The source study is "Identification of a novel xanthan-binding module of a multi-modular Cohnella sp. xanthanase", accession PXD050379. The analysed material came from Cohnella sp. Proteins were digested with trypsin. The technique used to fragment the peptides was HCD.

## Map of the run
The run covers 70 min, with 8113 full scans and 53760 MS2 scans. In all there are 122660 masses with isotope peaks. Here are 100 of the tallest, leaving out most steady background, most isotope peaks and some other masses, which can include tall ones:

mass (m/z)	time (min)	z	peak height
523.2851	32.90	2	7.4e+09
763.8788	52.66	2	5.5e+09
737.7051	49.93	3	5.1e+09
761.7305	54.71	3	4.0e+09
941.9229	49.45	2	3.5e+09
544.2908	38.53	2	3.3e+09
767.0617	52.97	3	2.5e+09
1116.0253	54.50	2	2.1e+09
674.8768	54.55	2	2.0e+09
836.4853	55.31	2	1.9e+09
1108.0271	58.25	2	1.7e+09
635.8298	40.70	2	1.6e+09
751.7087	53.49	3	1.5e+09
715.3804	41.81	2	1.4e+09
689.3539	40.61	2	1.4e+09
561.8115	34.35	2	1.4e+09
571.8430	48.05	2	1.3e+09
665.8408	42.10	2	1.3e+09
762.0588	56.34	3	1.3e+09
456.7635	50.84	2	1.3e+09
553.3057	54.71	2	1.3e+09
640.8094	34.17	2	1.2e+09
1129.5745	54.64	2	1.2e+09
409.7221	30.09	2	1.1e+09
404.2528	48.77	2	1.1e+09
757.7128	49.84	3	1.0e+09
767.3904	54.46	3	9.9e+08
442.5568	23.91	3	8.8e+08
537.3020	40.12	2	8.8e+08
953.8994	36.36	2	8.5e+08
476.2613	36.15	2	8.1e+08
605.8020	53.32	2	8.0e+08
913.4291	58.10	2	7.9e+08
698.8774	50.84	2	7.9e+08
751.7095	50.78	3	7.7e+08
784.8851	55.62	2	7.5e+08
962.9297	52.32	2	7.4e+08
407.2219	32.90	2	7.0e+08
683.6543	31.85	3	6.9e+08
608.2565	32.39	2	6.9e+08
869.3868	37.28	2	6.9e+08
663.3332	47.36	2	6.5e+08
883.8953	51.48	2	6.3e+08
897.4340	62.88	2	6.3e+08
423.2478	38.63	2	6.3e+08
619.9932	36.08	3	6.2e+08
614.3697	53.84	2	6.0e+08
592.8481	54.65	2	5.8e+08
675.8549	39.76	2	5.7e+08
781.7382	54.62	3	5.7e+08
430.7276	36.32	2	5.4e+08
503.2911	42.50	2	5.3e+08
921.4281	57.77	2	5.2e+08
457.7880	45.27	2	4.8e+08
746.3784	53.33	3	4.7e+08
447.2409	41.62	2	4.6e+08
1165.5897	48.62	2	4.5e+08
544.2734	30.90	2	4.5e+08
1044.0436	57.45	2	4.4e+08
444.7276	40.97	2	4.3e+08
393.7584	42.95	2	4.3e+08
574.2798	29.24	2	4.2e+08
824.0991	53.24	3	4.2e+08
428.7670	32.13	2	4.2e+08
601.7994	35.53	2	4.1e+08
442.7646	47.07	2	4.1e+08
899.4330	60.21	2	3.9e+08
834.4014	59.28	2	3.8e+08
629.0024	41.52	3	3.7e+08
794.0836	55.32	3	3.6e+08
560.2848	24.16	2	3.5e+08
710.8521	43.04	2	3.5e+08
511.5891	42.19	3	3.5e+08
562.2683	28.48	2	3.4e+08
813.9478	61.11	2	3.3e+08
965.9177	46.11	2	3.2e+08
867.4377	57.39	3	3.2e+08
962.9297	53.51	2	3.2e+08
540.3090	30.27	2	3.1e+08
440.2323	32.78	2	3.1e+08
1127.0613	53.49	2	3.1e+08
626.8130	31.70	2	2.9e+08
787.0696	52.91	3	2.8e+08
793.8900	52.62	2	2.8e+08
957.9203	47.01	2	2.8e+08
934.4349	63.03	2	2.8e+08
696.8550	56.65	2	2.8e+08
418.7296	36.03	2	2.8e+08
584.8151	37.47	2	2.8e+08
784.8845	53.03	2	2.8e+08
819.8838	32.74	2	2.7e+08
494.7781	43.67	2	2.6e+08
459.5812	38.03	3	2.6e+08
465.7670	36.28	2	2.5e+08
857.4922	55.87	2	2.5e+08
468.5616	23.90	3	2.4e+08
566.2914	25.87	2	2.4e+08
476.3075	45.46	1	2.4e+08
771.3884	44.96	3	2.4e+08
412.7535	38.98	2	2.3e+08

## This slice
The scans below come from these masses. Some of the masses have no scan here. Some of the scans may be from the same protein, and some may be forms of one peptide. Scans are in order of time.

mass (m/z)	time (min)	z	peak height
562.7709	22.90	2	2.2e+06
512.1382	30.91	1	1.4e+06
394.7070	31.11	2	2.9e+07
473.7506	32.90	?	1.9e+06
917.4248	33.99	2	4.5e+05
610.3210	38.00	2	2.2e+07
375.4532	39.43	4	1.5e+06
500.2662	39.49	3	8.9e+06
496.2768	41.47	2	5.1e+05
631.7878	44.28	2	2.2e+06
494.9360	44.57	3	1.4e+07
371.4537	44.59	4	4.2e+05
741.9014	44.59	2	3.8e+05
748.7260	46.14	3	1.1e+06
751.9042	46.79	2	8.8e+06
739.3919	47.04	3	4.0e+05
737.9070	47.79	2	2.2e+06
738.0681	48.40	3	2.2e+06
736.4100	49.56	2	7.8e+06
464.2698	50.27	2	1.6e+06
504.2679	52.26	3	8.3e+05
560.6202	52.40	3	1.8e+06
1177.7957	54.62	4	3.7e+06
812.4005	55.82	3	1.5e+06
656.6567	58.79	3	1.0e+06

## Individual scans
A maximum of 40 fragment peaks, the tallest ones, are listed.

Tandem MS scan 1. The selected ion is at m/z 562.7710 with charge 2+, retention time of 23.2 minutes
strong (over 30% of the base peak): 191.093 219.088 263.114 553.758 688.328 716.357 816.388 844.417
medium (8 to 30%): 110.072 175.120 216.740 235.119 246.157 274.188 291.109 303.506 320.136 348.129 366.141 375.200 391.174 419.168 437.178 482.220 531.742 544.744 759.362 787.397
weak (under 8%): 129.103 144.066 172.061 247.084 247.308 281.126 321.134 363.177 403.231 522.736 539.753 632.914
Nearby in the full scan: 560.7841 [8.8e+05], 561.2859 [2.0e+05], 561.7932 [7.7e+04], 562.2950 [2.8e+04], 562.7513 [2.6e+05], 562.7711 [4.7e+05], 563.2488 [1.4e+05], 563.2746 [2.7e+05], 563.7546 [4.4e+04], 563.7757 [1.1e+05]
Fragment ions: none made
Rank 1: none found

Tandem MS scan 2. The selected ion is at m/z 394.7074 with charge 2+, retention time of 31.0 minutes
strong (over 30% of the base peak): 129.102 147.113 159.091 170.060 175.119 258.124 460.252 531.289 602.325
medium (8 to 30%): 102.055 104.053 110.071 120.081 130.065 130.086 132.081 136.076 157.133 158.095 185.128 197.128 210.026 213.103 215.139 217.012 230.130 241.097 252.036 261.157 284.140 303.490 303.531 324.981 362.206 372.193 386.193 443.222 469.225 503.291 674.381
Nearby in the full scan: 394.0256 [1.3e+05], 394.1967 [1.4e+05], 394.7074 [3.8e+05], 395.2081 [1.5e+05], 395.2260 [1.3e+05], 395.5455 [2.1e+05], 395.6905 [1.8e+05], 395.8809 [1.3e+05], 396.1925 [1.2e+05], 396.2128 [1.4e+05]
Fragment ions: {"602.33": "y6", "531.29": "y5", "159.09": "immonium W", "460.25": "y4", "175.12": "y1", "258.12": "b2", "230.13": "a2", "386.19": "precursor-NH3 2+", "158.10": "y1-NH3", "443.22": "y4-NH3"}
Rank 1: WAAPSTR (leaning, 80%)

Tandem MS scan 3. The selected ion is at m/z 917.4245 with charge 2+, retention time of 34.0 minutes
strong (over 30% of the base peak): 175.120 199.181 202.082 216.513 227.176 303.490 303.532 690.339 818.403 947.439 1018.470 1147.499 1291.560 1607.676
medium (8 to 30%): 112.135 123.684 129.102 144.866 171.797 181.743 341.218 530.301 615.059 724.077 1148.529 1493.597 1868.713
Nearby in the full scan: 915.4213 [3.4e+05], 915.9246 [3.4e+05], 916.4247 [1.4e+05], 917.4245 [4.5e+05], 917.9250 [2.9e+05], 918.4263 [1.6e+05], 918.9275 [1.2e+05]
Fragment ions: {"199.18": "a2", "1018.47": "y9", "1291.56": "y12", "690.34": "y6", "227.18": "b2", "818.40": "y7", "175.12": "y1", "947.44": "y8", "1607.68": "y15", "202.08": "int NS", "1147.50": "y10", "341.22": "b3", "530.30": "y5"}
Rank 1: IINSDGSEAEQC[+57.0215]GNAIR (confident, 99%)

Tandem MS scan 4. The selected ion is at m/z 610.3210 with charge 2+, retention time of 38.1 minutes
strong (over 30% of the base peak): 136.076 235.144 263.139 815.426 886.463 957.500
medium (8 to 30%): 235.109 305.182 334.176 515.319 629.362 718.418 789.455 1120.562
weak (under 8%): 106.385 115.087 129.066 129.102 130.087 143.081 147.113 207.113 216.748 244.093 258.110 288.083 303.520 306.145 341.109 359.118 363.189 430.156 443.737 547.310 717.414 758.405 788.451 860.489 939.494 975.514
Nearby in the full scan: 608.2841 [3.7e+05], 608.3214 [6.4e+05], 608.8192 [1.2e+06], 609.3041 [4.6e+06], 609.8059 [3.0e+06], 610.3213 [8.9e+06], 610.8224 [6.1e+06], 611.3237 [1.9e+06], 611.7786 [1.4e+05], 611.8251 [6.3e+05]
Fragment ions: none made
Rank 1: no confident match
Part of the spectrum fits: AGDDAAGLAISEK, 2+, precursor 609.30. Ions: b2 129.07, y1 147.11, b3 244.09, b4 359.12, y3 363.19, b5 430.16, y5 547.31, y7 717.41, y8 788.45

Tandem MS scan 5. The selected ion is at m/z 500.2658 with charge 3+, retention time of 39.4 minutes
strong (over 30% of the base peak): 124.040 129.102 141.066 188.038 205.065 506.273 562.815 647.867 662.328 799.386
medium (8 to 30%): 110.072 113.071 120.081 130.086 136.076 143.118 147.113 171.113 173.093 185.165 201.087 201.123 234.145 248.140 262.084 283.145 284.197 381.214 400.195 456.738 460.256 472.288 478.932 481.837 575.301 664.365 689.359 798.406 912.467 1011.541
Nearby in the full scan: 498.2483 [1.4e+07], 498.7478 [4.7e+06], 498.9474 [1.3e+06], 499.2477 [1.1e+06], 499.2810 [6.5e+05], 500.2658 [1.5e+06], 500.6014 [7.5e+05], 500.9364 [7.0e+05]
Fragment ions: {"647.87": "y12 2+", "141.07": "b2-CH4SO", "506.27": "y9 2+", "562.82": "y10 2+", "799.39": "y7", "205.07": "b2", "129.10": "y1-H2O", "662.33": "y6", "284.20": "int GLI", "110.07": "immonium H", "912.47": "y8", "456.74": "y8 2+", "400.20": "y7 2+", "147.11": "y1", "478.93": "precursor-CH4SO 3+", "234.15": "y2", "120.08": "immonium F", "130.09": "y1-NH3", "171.11": "int GL", "262.08": "b3", "143.12": "int GL-CO", "1011.54": "y9", "381.21": "y3"}
Rank 1: GM[+15.9949]GLIVLHSGHFSK (confident, 99%)

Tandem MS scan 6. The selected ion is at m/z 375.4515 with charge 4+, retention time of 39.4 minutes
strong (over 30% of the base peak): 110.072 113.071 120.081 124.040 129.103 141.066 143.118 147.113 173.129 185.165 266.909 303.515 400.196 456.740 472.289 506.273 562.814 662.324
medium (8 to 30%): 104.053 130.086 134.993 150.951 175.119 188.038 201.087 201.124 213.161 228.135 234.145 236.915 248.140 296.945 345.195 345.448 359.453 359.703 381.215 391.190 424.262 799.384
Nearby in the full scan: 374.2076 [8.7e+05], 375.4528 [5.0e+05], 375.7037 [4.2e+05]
The same neutral mass as scan 5, in a different charge state and at about the same time. The peaks in common include that scan's y2, y3, y6, y7, y7 2+, y8 2+, y9 2+ and y10 2+.
Fragment ions: {"400.20": "y7 2+", "147.11": "y1", "129.10": "y1-H2O", "110.07": "immonium H", "120.08": "immonium F", "141.07": "b2-CH4SO", "456.74": "y8 2+", "506.27": "y9 2+", "662.32": "y6", "562.81": "y10 2+", "359.45": "precursor-CH4SO 4+", "391.19": "y7-H2O 2+", "104.05": "immonium M", "130.09": "y1-NH3", "234.15": "y2", "381.22": "y3", "359.70": "precursor-CH4SO 4+ iso1", "799.38": "y7"}
Rank 1: GM[+15.9949]GLIVLHSGHFSK (confident, 99%)

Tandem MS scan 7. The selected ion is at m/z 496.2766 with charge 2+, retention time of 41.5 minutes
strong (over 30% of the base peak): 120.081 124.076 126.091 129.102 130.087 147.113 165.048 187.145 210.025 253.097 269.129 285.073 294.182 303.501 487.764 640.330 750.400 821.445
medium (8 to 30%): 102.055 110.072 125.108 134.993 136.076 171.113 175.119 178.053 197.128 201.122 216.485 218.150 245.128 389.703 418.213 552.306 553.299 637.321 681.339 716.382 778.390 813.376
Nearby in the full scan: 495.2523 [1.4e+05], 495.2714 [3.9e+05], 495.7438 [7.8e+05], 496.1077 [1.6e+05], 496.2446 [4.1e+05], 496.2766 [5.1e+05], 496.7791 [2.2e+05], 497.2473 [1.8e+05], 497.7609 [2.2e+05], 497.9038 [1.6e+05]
Fragment ions: {"129.10": "y1-H2O", "120.08": "immonium F", "147.11": "y1", "487.76": "precursor-NH3 2+", "294.18": "y2", "750.40": "y6", "130.09": "y1-NH3", "821.45": "y7", "171.11": "b1", "637.32": "y5", "681.34": "b6-NH3", "102.06": "immonium E", "552.31": "b5-NH3"}
Rank 1: [+42.0106]-KAIVDEFK (fairly confident, 90%)

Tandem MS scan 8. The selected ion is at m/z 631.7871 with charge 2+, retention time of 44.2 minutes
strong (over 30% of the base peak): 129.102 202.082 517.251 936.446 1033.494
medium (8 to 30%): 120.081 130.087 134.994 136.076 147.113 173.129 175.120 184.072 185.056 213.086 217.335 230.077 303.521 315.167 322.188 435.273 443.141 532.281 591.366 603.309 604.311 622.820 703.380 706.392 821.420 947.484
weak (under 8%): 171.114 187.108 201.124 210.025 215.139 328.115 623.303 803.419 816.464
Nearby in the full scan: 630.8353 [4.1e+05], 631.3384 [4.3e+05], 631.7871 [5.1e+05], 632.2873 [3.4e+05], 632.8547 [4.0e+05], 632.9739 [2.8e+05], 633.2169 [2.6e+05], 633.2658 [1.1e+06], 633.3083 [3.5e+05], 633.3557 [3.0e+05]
Fragment ions: {"517.25": "y9 2+", "1033.49": "y9", "202.08": "a2", "936.45": "y8", "230.08": "b2", "591.37": "y5", "821.42": "y7", "175.12": "y1", "706.39": "y6", "213.09": "int DP", "435.27": "y3", "120.08": "immonium F", "322.19": "y2", "443.14": "int DPDD", "328.12": "int DPD", "803.42": "y7-H2O"}
Rank 1: NDPDDDGVIFR (confident, 99%)

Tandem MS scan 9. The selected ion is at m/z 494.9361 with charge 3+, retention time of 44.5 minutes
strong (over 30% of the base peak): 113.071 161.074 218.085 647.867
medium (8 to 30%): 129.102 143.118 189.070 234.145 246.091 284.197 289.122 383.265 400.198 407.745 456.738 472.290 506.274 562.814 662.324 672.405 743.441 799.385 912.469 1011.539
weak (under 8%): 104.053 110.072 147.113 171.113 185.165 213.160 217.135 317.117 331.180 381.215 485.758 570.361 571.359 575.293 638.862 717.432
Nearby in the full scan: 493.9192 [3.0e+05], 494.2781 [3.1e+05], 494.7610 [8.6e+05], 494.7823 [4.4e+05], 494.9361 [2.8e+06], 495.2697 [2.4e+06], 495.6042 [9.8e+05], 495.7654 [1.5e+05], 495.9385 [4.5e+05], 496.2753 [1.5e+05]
Against scan 5, this peptide measures about 15.99 Da lighter. The peaks in common include scan 5's y7, y7 2+, y8, y8 2+, y9, y9 2+, y10 2+ and y12 2+. Moved by the same mass: scan 5's b2 to 189.07, b3 to 246.09.
Fragment ions: {"161.07": "a2", "647.87": "y12 2+", "799.39": "y7", "189.07": "b2", "284.20": "int GLI", "562.81": "y10 2+", "912.47": "y8", "662.32": "y6", "506.27": "y9 2+", "246.09": "b3", "456.74": "y8 2+", "234.15": "y2", "383.27": "int GLIV", "1011.54": "y9", "143.12": "int GL-CO", "400.20": "y7 2+", "129.10": "y1-H2O", "213.16": "int IV", "147.11": "y1", "185.17": "int IV-CO", "171.11": "int GL", "110.07": "immonium H", "638.86": "y12-H2O 2+", "575.29": "y5", "104.05": "immonium M", "381.22": "y3"}
Rank 1: GMGLIVLHSGHFSK (confident, 99%)

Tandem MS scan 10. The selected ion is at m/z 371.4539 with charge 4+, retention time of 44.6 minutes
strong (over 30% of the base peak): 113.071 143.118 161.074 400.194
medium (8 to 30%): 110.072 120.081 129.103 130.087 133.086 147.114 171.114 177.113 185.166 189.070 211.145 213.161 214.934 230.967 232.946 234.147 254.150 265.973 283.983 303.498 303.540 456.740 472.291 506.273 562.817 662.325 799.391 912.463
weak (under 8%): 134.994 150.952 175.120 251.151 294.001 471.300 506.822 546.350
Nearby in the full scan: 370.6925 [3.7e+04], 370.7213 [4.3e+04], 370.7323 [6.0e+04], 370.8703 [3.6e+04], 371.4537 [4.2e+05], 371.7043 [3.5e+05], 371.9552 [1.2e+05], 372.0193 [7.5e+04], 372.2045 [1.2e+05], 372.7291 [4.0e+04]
The same neutral mass as scan 9, at another charge and at about the same time. The peaks in common include scan 9's y2, y6, y7, y7 2+, y8, y8 2+, y9 2+ and y10 2+.
Fragment ions: {"161.07": "a2", "400.19": "y7 2+", "120.08": "immonium F", "662.33": "y6", "456.74": "y8 2+", "506.27": "y9 2+", "562.82": "y10 2+", "110.07": "immonium H", "129.10": "y1-H2O", "189.07": "b2", "147.11": "y1", "799.39": "y7", "130.09": "y1-NH3", "234.15": "y2", "912.46": "y8"}
Rank 1: GMGLIVLHSGHFSK (confident, 99%)

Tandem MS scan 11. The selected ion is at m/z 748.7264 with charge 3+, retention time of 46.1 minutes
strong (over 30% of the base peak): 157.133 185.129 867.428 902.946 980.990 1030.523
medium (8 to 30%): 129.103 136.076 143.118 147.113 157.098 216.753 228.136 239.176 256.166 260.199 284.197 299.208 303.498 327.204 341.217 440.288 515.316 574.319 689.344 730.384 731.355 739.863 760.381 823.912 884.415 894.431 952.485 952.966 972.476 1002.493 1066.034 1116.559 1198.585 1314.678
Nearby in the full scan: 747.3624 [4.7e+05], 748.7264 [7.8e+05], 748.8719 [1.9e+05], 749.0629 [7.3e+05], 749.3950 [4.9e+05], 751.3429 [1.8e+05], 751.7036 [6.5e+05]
Fragment ions: {"902.95": "y16 2+", "185.13": "b2", "980.99": "y18 2+", "867.43": "y15 2+", "157.13": "a2", "1030.52": "y19 2+", "341.22": "b4", "952.49": "y17 2+", "129.10": "y1-H2O", "327.20": "int AVGV", "147.11": "y1", "1116.56": "y10", "157.10": "int VG", "894.43": "y16-NH3 2+", "284.20": "b3", "1066.03": "y20 2+", "972.48": "y18-NH3 2+", "689.34": "y6", "574.32": "y5", "760.38": "y7", "228.14": "int AVG", "823.91": "y14 2+", "256.17": "int VGV", "440.29": "b5", "260.20": "y2"}
Rank 1: IAVGVASNW[+31.9898]VVNNKADADQIK (fairly confident, 85%)

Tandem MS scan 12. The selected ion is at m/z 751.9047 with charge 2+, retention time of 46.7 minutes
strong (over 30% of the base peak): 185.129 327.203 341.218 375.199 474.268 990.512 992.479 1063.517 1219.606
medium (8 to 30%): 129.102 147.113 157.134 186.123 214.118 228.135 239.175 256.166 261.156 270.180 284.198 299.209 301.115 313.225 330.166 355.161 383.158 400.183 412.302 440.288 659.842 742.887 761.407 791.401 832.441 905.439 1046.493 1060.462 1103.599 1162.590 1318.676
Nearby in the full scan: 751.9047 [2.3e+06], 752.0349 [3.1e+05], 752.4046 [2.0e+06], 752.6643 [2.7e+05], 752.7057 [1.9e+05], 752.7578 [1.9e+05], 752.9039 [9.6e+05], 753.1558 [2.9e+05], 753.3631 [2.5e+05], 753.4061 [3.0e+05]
Relative to scan 11, the neutral mass is about 741.36 Da lighter. Shared peaks include scan 11's b2, b3, b4, b5 and y1. Moved by the same mass, divided by the ion's charge: scan 11's y10 to 375.20 (y3 here), y19 2+ to 659.84 (y12 2+ here).
Fragment ions: {"1063.52": "y9", "185.13": "b2", "992.48": "y8", "1219.61": "y11", "341.22": "b4", "375.20": "y3", "474.27": "y4", "327.20": "int AVGV", "157.13": "a2", "129.10": "y1-H2O", "1162.59": "y10", "186.12": "int VN-CO", "1318.68": "y12", "256.17": "int VGV", "228.14": "int AVG", "147.11": "y1", "261.16": "y2", "214.12": "int VN", "284.20": "b3", "659.84": "y12 2+", "440.29": "b5", "313.23": "a4", "791.40": "y6", "1046.49": "y9-NH3"}
Rank 1: IAVGVASNW[+31.9898]VVNNK (fairly confident, 85%)

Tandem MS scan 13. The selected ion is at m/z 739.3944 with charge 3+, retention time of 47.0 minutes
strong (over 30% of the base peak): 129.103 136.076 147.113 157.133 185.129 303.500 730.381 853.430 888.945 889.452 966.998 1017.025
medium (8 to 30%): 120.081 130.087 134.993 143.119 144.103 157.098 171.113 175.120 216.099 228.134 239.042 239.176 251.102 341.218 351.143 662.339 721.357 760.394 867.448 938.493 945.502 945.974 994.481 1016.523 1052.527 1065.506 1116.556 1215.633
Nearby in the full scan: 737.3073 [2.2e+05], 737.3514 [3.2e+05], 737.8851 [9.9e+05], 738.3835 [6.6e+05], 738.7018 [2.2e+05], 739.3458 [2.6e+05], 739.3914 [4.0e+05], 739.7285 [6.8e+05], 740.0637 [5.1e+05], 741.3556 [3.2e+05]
Fragment ions: {"185.13": "b2", "889.45": "y16 2+ iso1", "967.00": "y18 2+", "888.95": "y16 2+", "129.10": "y1-H2O", "157.13": "a2", "853.43": "y15 2+", "1017.03": "y19 2+ iso1", "147.11": "y1", "1215.63": "y11", "341.22": "b4", "1116.56": "y10", "760.39": "y7", "938.49": "y17 2+", "1016.52": "y19 2+", "228.13": "int AVG", "143.12": "int AV-CO", "130.09": "y1-NH3", "171.11": "int AV", "157.10": "int VG"}
Rank 1: IAVGVASNW[+3.9949]VVNNKADADQIK (doubtful, 35%)

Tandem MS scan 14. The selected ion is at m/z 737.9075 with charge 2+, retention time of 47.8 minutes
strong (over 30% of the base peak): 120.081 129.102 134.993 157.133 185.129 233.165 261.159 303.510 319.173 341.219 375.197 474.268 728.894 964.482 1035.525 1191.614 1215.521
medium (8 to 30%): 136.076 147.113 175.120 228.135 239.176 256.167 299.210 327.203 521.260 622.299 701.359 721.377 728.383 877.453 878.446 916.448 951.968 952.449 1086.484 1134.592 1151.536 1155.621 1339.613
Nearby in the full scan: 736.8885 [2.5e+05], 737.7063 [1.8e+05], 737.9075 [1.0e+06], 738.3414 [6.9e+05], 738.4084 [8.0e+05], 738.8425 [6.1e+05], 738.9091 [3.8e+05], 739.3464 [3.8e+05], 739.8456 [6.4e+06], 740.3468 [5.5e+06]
Against scan 12, the neutral mass is about 27.99 Da lighter. The peaks in common include scan 12's b2, b4, y1, y2, y3 and y4. Shifted by that mass: that scan's y8 to 964.48, y9 to 1035.53, y10 to 1134.59, y11 to 1191.61.
Fragment ions: {"185.13": "b2", "1035.53": "y9", "1191.61": "y11", "375.20": "y3", "341.22": "b4", "474.27": "y4", "964.48": "y8", "261.16": "y2", "129.10": "y1-H2O", "728.89": "precursor-H2O 2+", "157.13": "a2", "327.20": "int AVGV", "147.11": "y1", "1134.59": "y10", "228.14": "int AVG", "877.45": "y7", "256.17": "int VGV"}
Rank 1: IAVGVASNW[+3.9949]VVNNK (fairly confident, 85%)

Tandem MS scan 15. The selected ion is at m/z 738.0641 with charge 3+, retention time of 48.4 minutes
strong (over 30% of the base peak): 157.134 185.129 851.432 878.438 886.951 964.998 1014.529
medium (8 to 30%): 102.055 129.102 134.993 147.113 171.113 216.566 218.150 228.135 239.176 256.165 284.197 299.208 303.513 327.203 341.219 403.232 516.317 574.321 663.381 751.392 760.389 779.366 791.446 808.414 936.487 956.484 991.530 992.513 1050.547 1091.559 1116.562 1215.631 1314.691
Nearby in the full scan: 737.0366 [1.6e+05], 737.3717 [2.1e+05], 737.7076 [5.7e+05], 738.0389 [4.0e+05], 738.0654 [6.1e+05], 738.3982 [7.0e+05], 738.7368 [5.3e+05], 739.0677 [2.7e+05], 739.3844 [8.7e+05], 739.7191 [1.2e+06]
Relative to scan 11, the neutral mass is about 31.99 Da lighter. Recurring here: scan 11's b2, b3, b4, y1, y5, y7 and y10. Shifted by that mass, divided by the ion's charge: that scan's y15 2+ to 851.43, y16 2+ to 886.95, y17 2+ to 936.49, y18 2+ to 965.00, y19 2+ to 1014.53.
Fragment ions: {"185.13": "b2", "965.00": "y18 2+", "886.95": "y16 2+", "157.13": "a2", "878.44": "y16-NH3 2+", "851.43": "y15 2+", "1014.53": "y19 2+", "341.22": "b4", "1215.63": "y11", "129.10": "y1-H2O", "147.11": "y1", "956.48": "y18-NH3 2+", "327.20": "int AVGV", "936.49": "y17 2+", "1314.69": "y12", "574.32": "y5", "1116.56": "y10", "760.39": "y7", "256.17": "int VGV", "284.20": "b3", "228.14": "int AVG"}
Rank 1: IAVGVASNWVVNNKADADQIK (confident, 99%)
Probably mixed in: LGEHNIDVLEGNEQFINAAK, 3+, precursor 737.71. Ions: b2 171.11, y2 218.15, y4 403.23, y5 516.32, y6 663.38, b7 779.37, y7 791.45

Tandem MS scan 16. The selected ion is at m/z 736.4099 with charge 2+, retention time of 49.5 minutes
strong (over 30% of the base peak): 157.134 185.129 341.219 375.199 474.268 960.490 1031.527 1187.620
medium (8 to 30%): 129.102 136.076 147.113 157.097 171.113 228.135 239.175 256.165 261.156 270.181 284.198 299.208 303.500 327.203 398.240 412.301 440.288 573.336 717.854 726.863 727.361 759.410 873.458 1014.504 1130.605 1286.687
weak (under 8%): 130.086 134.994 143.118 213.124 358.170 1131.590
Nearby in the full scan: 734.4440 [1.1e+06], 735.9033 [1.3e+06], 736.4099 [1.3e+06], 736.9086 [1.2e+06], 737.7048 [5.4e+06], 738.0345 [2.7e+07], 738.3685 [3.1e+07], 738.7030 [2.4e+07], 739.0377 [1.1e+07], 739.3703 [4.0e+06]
Fragment ions: {"185.13": "b2", "1031.53": "y9", "1187.62": "y11", "474.27": "y4", "375.20": "y3", "341.22": "b4", "960.49": "y8", "157.13": "a2", "327.20": "int AVGV", "129.10": "y1-H2O", "573.34": "y5", "261.16": "y2", "228.14": "int AVG", "147.11": "y1", "759.41": "y6", "873.46": "y7", "284.20": "b3", "171.11": "int AV", "256.17": "int VGV", "1286.69": "y12", "157.10": "int VG", "1014.50": "y9-NH3", "1130.61": "y10", "440.29": "b5", "130.09": "y1-NH3", "143.12": "int AV-CO", "358.17": "y3-NH3"}
Rank 1: IAVGVASNWVVNNK as its M+1 isotope (confident, 99%)

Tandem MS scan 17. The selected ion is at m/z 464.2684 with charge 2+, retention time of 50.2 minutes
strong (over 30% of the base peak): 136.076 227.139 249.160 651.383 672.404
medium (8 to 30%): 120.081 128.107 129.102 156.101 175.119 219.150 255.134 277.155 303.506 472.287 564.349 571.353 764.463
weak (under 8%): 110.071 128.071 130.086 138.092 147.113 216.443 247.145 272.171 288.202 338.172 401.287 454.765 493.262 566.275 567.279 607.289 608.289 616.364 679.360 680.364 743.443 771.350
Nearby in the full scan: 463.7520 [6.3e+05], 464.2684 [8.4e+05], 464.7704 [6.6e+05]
Fragment ions: {"651.38": "y5", "136.08": "immonium Y", "249.16": "a2", "764.46": "y6", "175.12": "y1", "277.16": "b2", "564.35": "y4", "401.29": "y3", "288.20": "y2"}
Rank 1: YLSYLLR (confident, 99%)

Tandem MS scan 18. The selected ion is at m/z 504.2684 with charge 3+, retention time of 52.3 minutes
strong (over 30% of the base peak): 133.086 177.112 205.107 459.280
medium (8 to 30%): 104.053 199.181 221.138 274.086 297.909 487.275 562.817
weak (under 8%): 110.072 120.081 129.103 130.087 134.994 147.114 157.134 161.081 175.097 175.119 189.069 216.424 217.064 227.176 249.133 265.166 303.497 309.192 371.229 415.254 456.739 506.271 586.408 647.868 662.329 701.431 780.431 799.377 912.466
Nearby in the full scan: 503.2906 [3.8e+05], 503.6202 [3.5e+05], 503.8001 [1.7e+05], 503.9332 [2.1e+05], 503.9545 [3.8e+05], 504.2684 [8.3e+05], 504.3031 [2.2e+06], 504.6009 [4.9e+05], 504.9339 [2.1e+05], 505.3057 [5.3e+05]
Relative to scan 10, the neutral mass is about 28.00 Da heavier. The peaks in common include scan 10's y1, y6, y7, y8, y8 2+, y9 2+ and y10 2+. Shifted by that mass: that scan's b2 to 217.06.
Fragment ions: {"104.05": "immonium M", "274.09": "b3", "562.82": "y10 2+", "120.08": "immonium F", "506.27": "y9 2+", "129.10": "y1-H2O", "647.87": "y12 2+", "189.07": "a2", "217.06": "b2", "799.38": "y7", "456.74": "y8 2+", "110.07": "immonium H", "912.47": "y8", "662.33": "y6", "147.11": "y1", "130.09": "y1-NH3"}
Rank 1: [+27.9949]-GMGLIVLHSGHFSK (leaning, 80%)

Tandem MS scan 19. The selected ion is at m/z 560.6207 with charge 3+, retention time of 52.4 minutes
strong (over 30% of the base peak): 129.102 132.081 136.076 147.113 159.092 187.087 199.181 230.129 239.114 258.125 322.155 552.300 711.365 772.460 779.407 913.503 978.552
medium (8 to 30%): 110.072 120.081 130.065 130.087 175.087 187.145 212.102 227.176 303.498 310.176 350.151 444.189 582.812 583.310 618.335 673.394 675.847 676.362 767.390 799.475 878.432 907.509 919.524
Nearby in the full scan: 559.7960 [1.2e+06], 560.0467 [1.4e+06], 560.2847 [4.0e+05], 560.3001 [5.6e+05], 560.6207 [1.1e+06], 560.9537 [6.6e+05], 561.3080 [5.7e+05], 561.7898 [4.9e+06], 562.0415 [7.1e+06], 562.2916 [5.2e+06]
Fragment ions: none made
Rank 1: unknown

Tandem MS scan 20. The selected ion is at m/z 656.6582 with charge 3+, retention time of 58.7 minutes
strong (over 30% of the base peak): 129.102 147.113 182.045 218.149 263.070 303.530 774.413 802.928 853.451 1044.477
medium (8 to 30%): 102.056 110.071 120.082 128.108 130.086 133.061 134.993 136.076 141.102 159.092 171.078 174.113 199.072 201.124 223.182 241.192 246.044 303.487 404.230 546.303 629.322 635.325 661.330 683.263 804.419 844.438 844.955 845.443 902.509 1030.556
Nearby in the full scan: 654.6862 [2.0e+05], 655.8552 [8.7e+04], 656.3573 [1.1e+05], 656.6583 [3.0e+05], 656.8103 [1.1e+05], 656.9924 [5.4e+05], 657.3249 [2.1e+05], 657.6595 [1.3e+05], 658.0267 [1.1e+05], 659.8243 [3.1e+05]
Fragment ions: {"853.45": "y15 2+", "263.07": "b2", "802.93": "y14 2+", "129.10": "y1-H2O", "218.15": "y2", "774.41": "y7", "147.11": "y1", "546.30": "y5", "199.07": "b2-CH4SO", "661.33": "y6", "120.08": "immonium F", "130.09": "y1-NH3", "159.09": "immonium W", "1030.56": "y9", "201.12": "y2-NH3", "404.23": "y3", "635.33": "precursor-CH4SO 3+", "102.06": "immonium E", "844.44": "y15-H2O 2+"}
Rank 1: DM[+15.9949]TGEQFLK[+14.0157]NLDAAWAK (tentative, 60%); else DM[+15.9949]TGE[+14.0157]QFLKNLDAAWAK (doubtful, 20%); else DM[+15.9949]TGEQFLKNLD[+14.0157]AAWAK (doubtful, 5%)

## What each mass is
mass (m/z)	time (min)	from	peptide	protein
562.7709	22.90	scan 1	unknown	-
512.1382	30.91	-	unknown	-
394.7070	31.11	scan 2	WAAPSTR (uncertain)	ThuA domain-containing protein (A0ABT6TKL2), if the peptide is right
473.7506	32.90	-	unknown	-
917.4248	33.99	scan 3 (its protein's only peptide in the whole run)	IINSDGSEAEQC[+57.0215]GNAIR	dapF (rests on one peptide)
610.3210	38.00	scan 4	unknown	-
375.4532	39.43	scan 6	GM[+15.9949]GLIVLHSGHFSK	ThuA domain-containing protein (A0ABT6TKL2)
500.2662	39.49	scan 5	GM[+15.9949]GLIVLHSGHFSK	ThuA domain-containing protein (A0ABT6TKL2)
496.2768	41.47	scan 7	[+42.0106]-KAIVDEFK	ABC transporter substrate-binding protein (A0ABT6TEX3)
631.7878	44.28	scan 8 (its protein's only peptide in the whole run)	NDPDDDGVIFR	DUF1292 domain-containing protein (A0ABT6TI29) (rests on one peptide)
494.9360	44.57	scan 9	GMGLIVLHSGHFSK	ThuA domain-containing protein (A0ABT6TKL2)
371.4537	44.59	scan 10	GMGLIVLHSGHFSK	ThuA domain-containing protein (A0ABT6TKL2)
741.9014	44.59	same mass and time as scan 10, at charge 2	GMGLIVLHSGHFSK	ThuA domain-containing protein (A0ABT6TKL2)
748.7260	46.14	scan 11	IAVGVASNW[+31.9898]VVNNKADADQIK	ABC transporter substrate-binding protein (A0ABT6TEX3)
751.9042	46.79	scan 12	IAVGVASNW[+31.9898]VVNNK	ABC transporter substrate-binding protein (A0ABT6TEX3)
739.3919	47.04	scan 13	IAVGVASNW[+3.9949]VVNNKADADQIK (only a guess)	ABC transporter substrate-binding protein (A0ABT6TEX3), if the peptide is right
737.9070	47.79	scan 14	IAVGVASNW[+3.9949]VVNNK	ABC transporter substrate-binding protein (A0ABT6TEX3)
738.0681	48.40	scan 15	IAVGVASNWVVNNKADADQIK	ABC transporter substrate-binding protein (A0ABT6TEX3)
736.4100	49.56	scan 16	IAVGVASNWVVNNK as its M+1 isotope	ABC transporter substrate-binding protein (A0ABT6TEX3)
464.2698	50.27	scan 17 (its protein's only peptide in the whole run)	YLSYLLR	Lytic transglycosylase domain-containing protein (A0ABT6TIC0) (rests on one peptide)
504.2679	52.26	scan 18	[+27.9949]-GMGLIVLHSGHFSK (uncertain)	ThuA domain-containing protein (A0ABT6TKL2), if the peptide is right
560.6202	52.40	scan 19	unknown	-
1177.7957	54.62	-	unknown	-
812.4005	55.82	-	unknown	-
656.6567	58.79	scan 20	DM[+15.9949]TGEQFLK[+14.0157]NLDAAWAK (site uncertain)	ABC transporter substrate-binding protein (A0ABT6TEX3)

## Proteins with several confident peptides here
- Scans 7, 11, 12, 14, 15, 16 and 20: 4 peptides of ABC transporter substrate-binding protein (KB449_10490, A0ABT6TEX3, Cohnella hashimotonis). These scans cover residues 294-314, 331-338 and 396-412 of its 415 residues. Scan 13 may belong here too.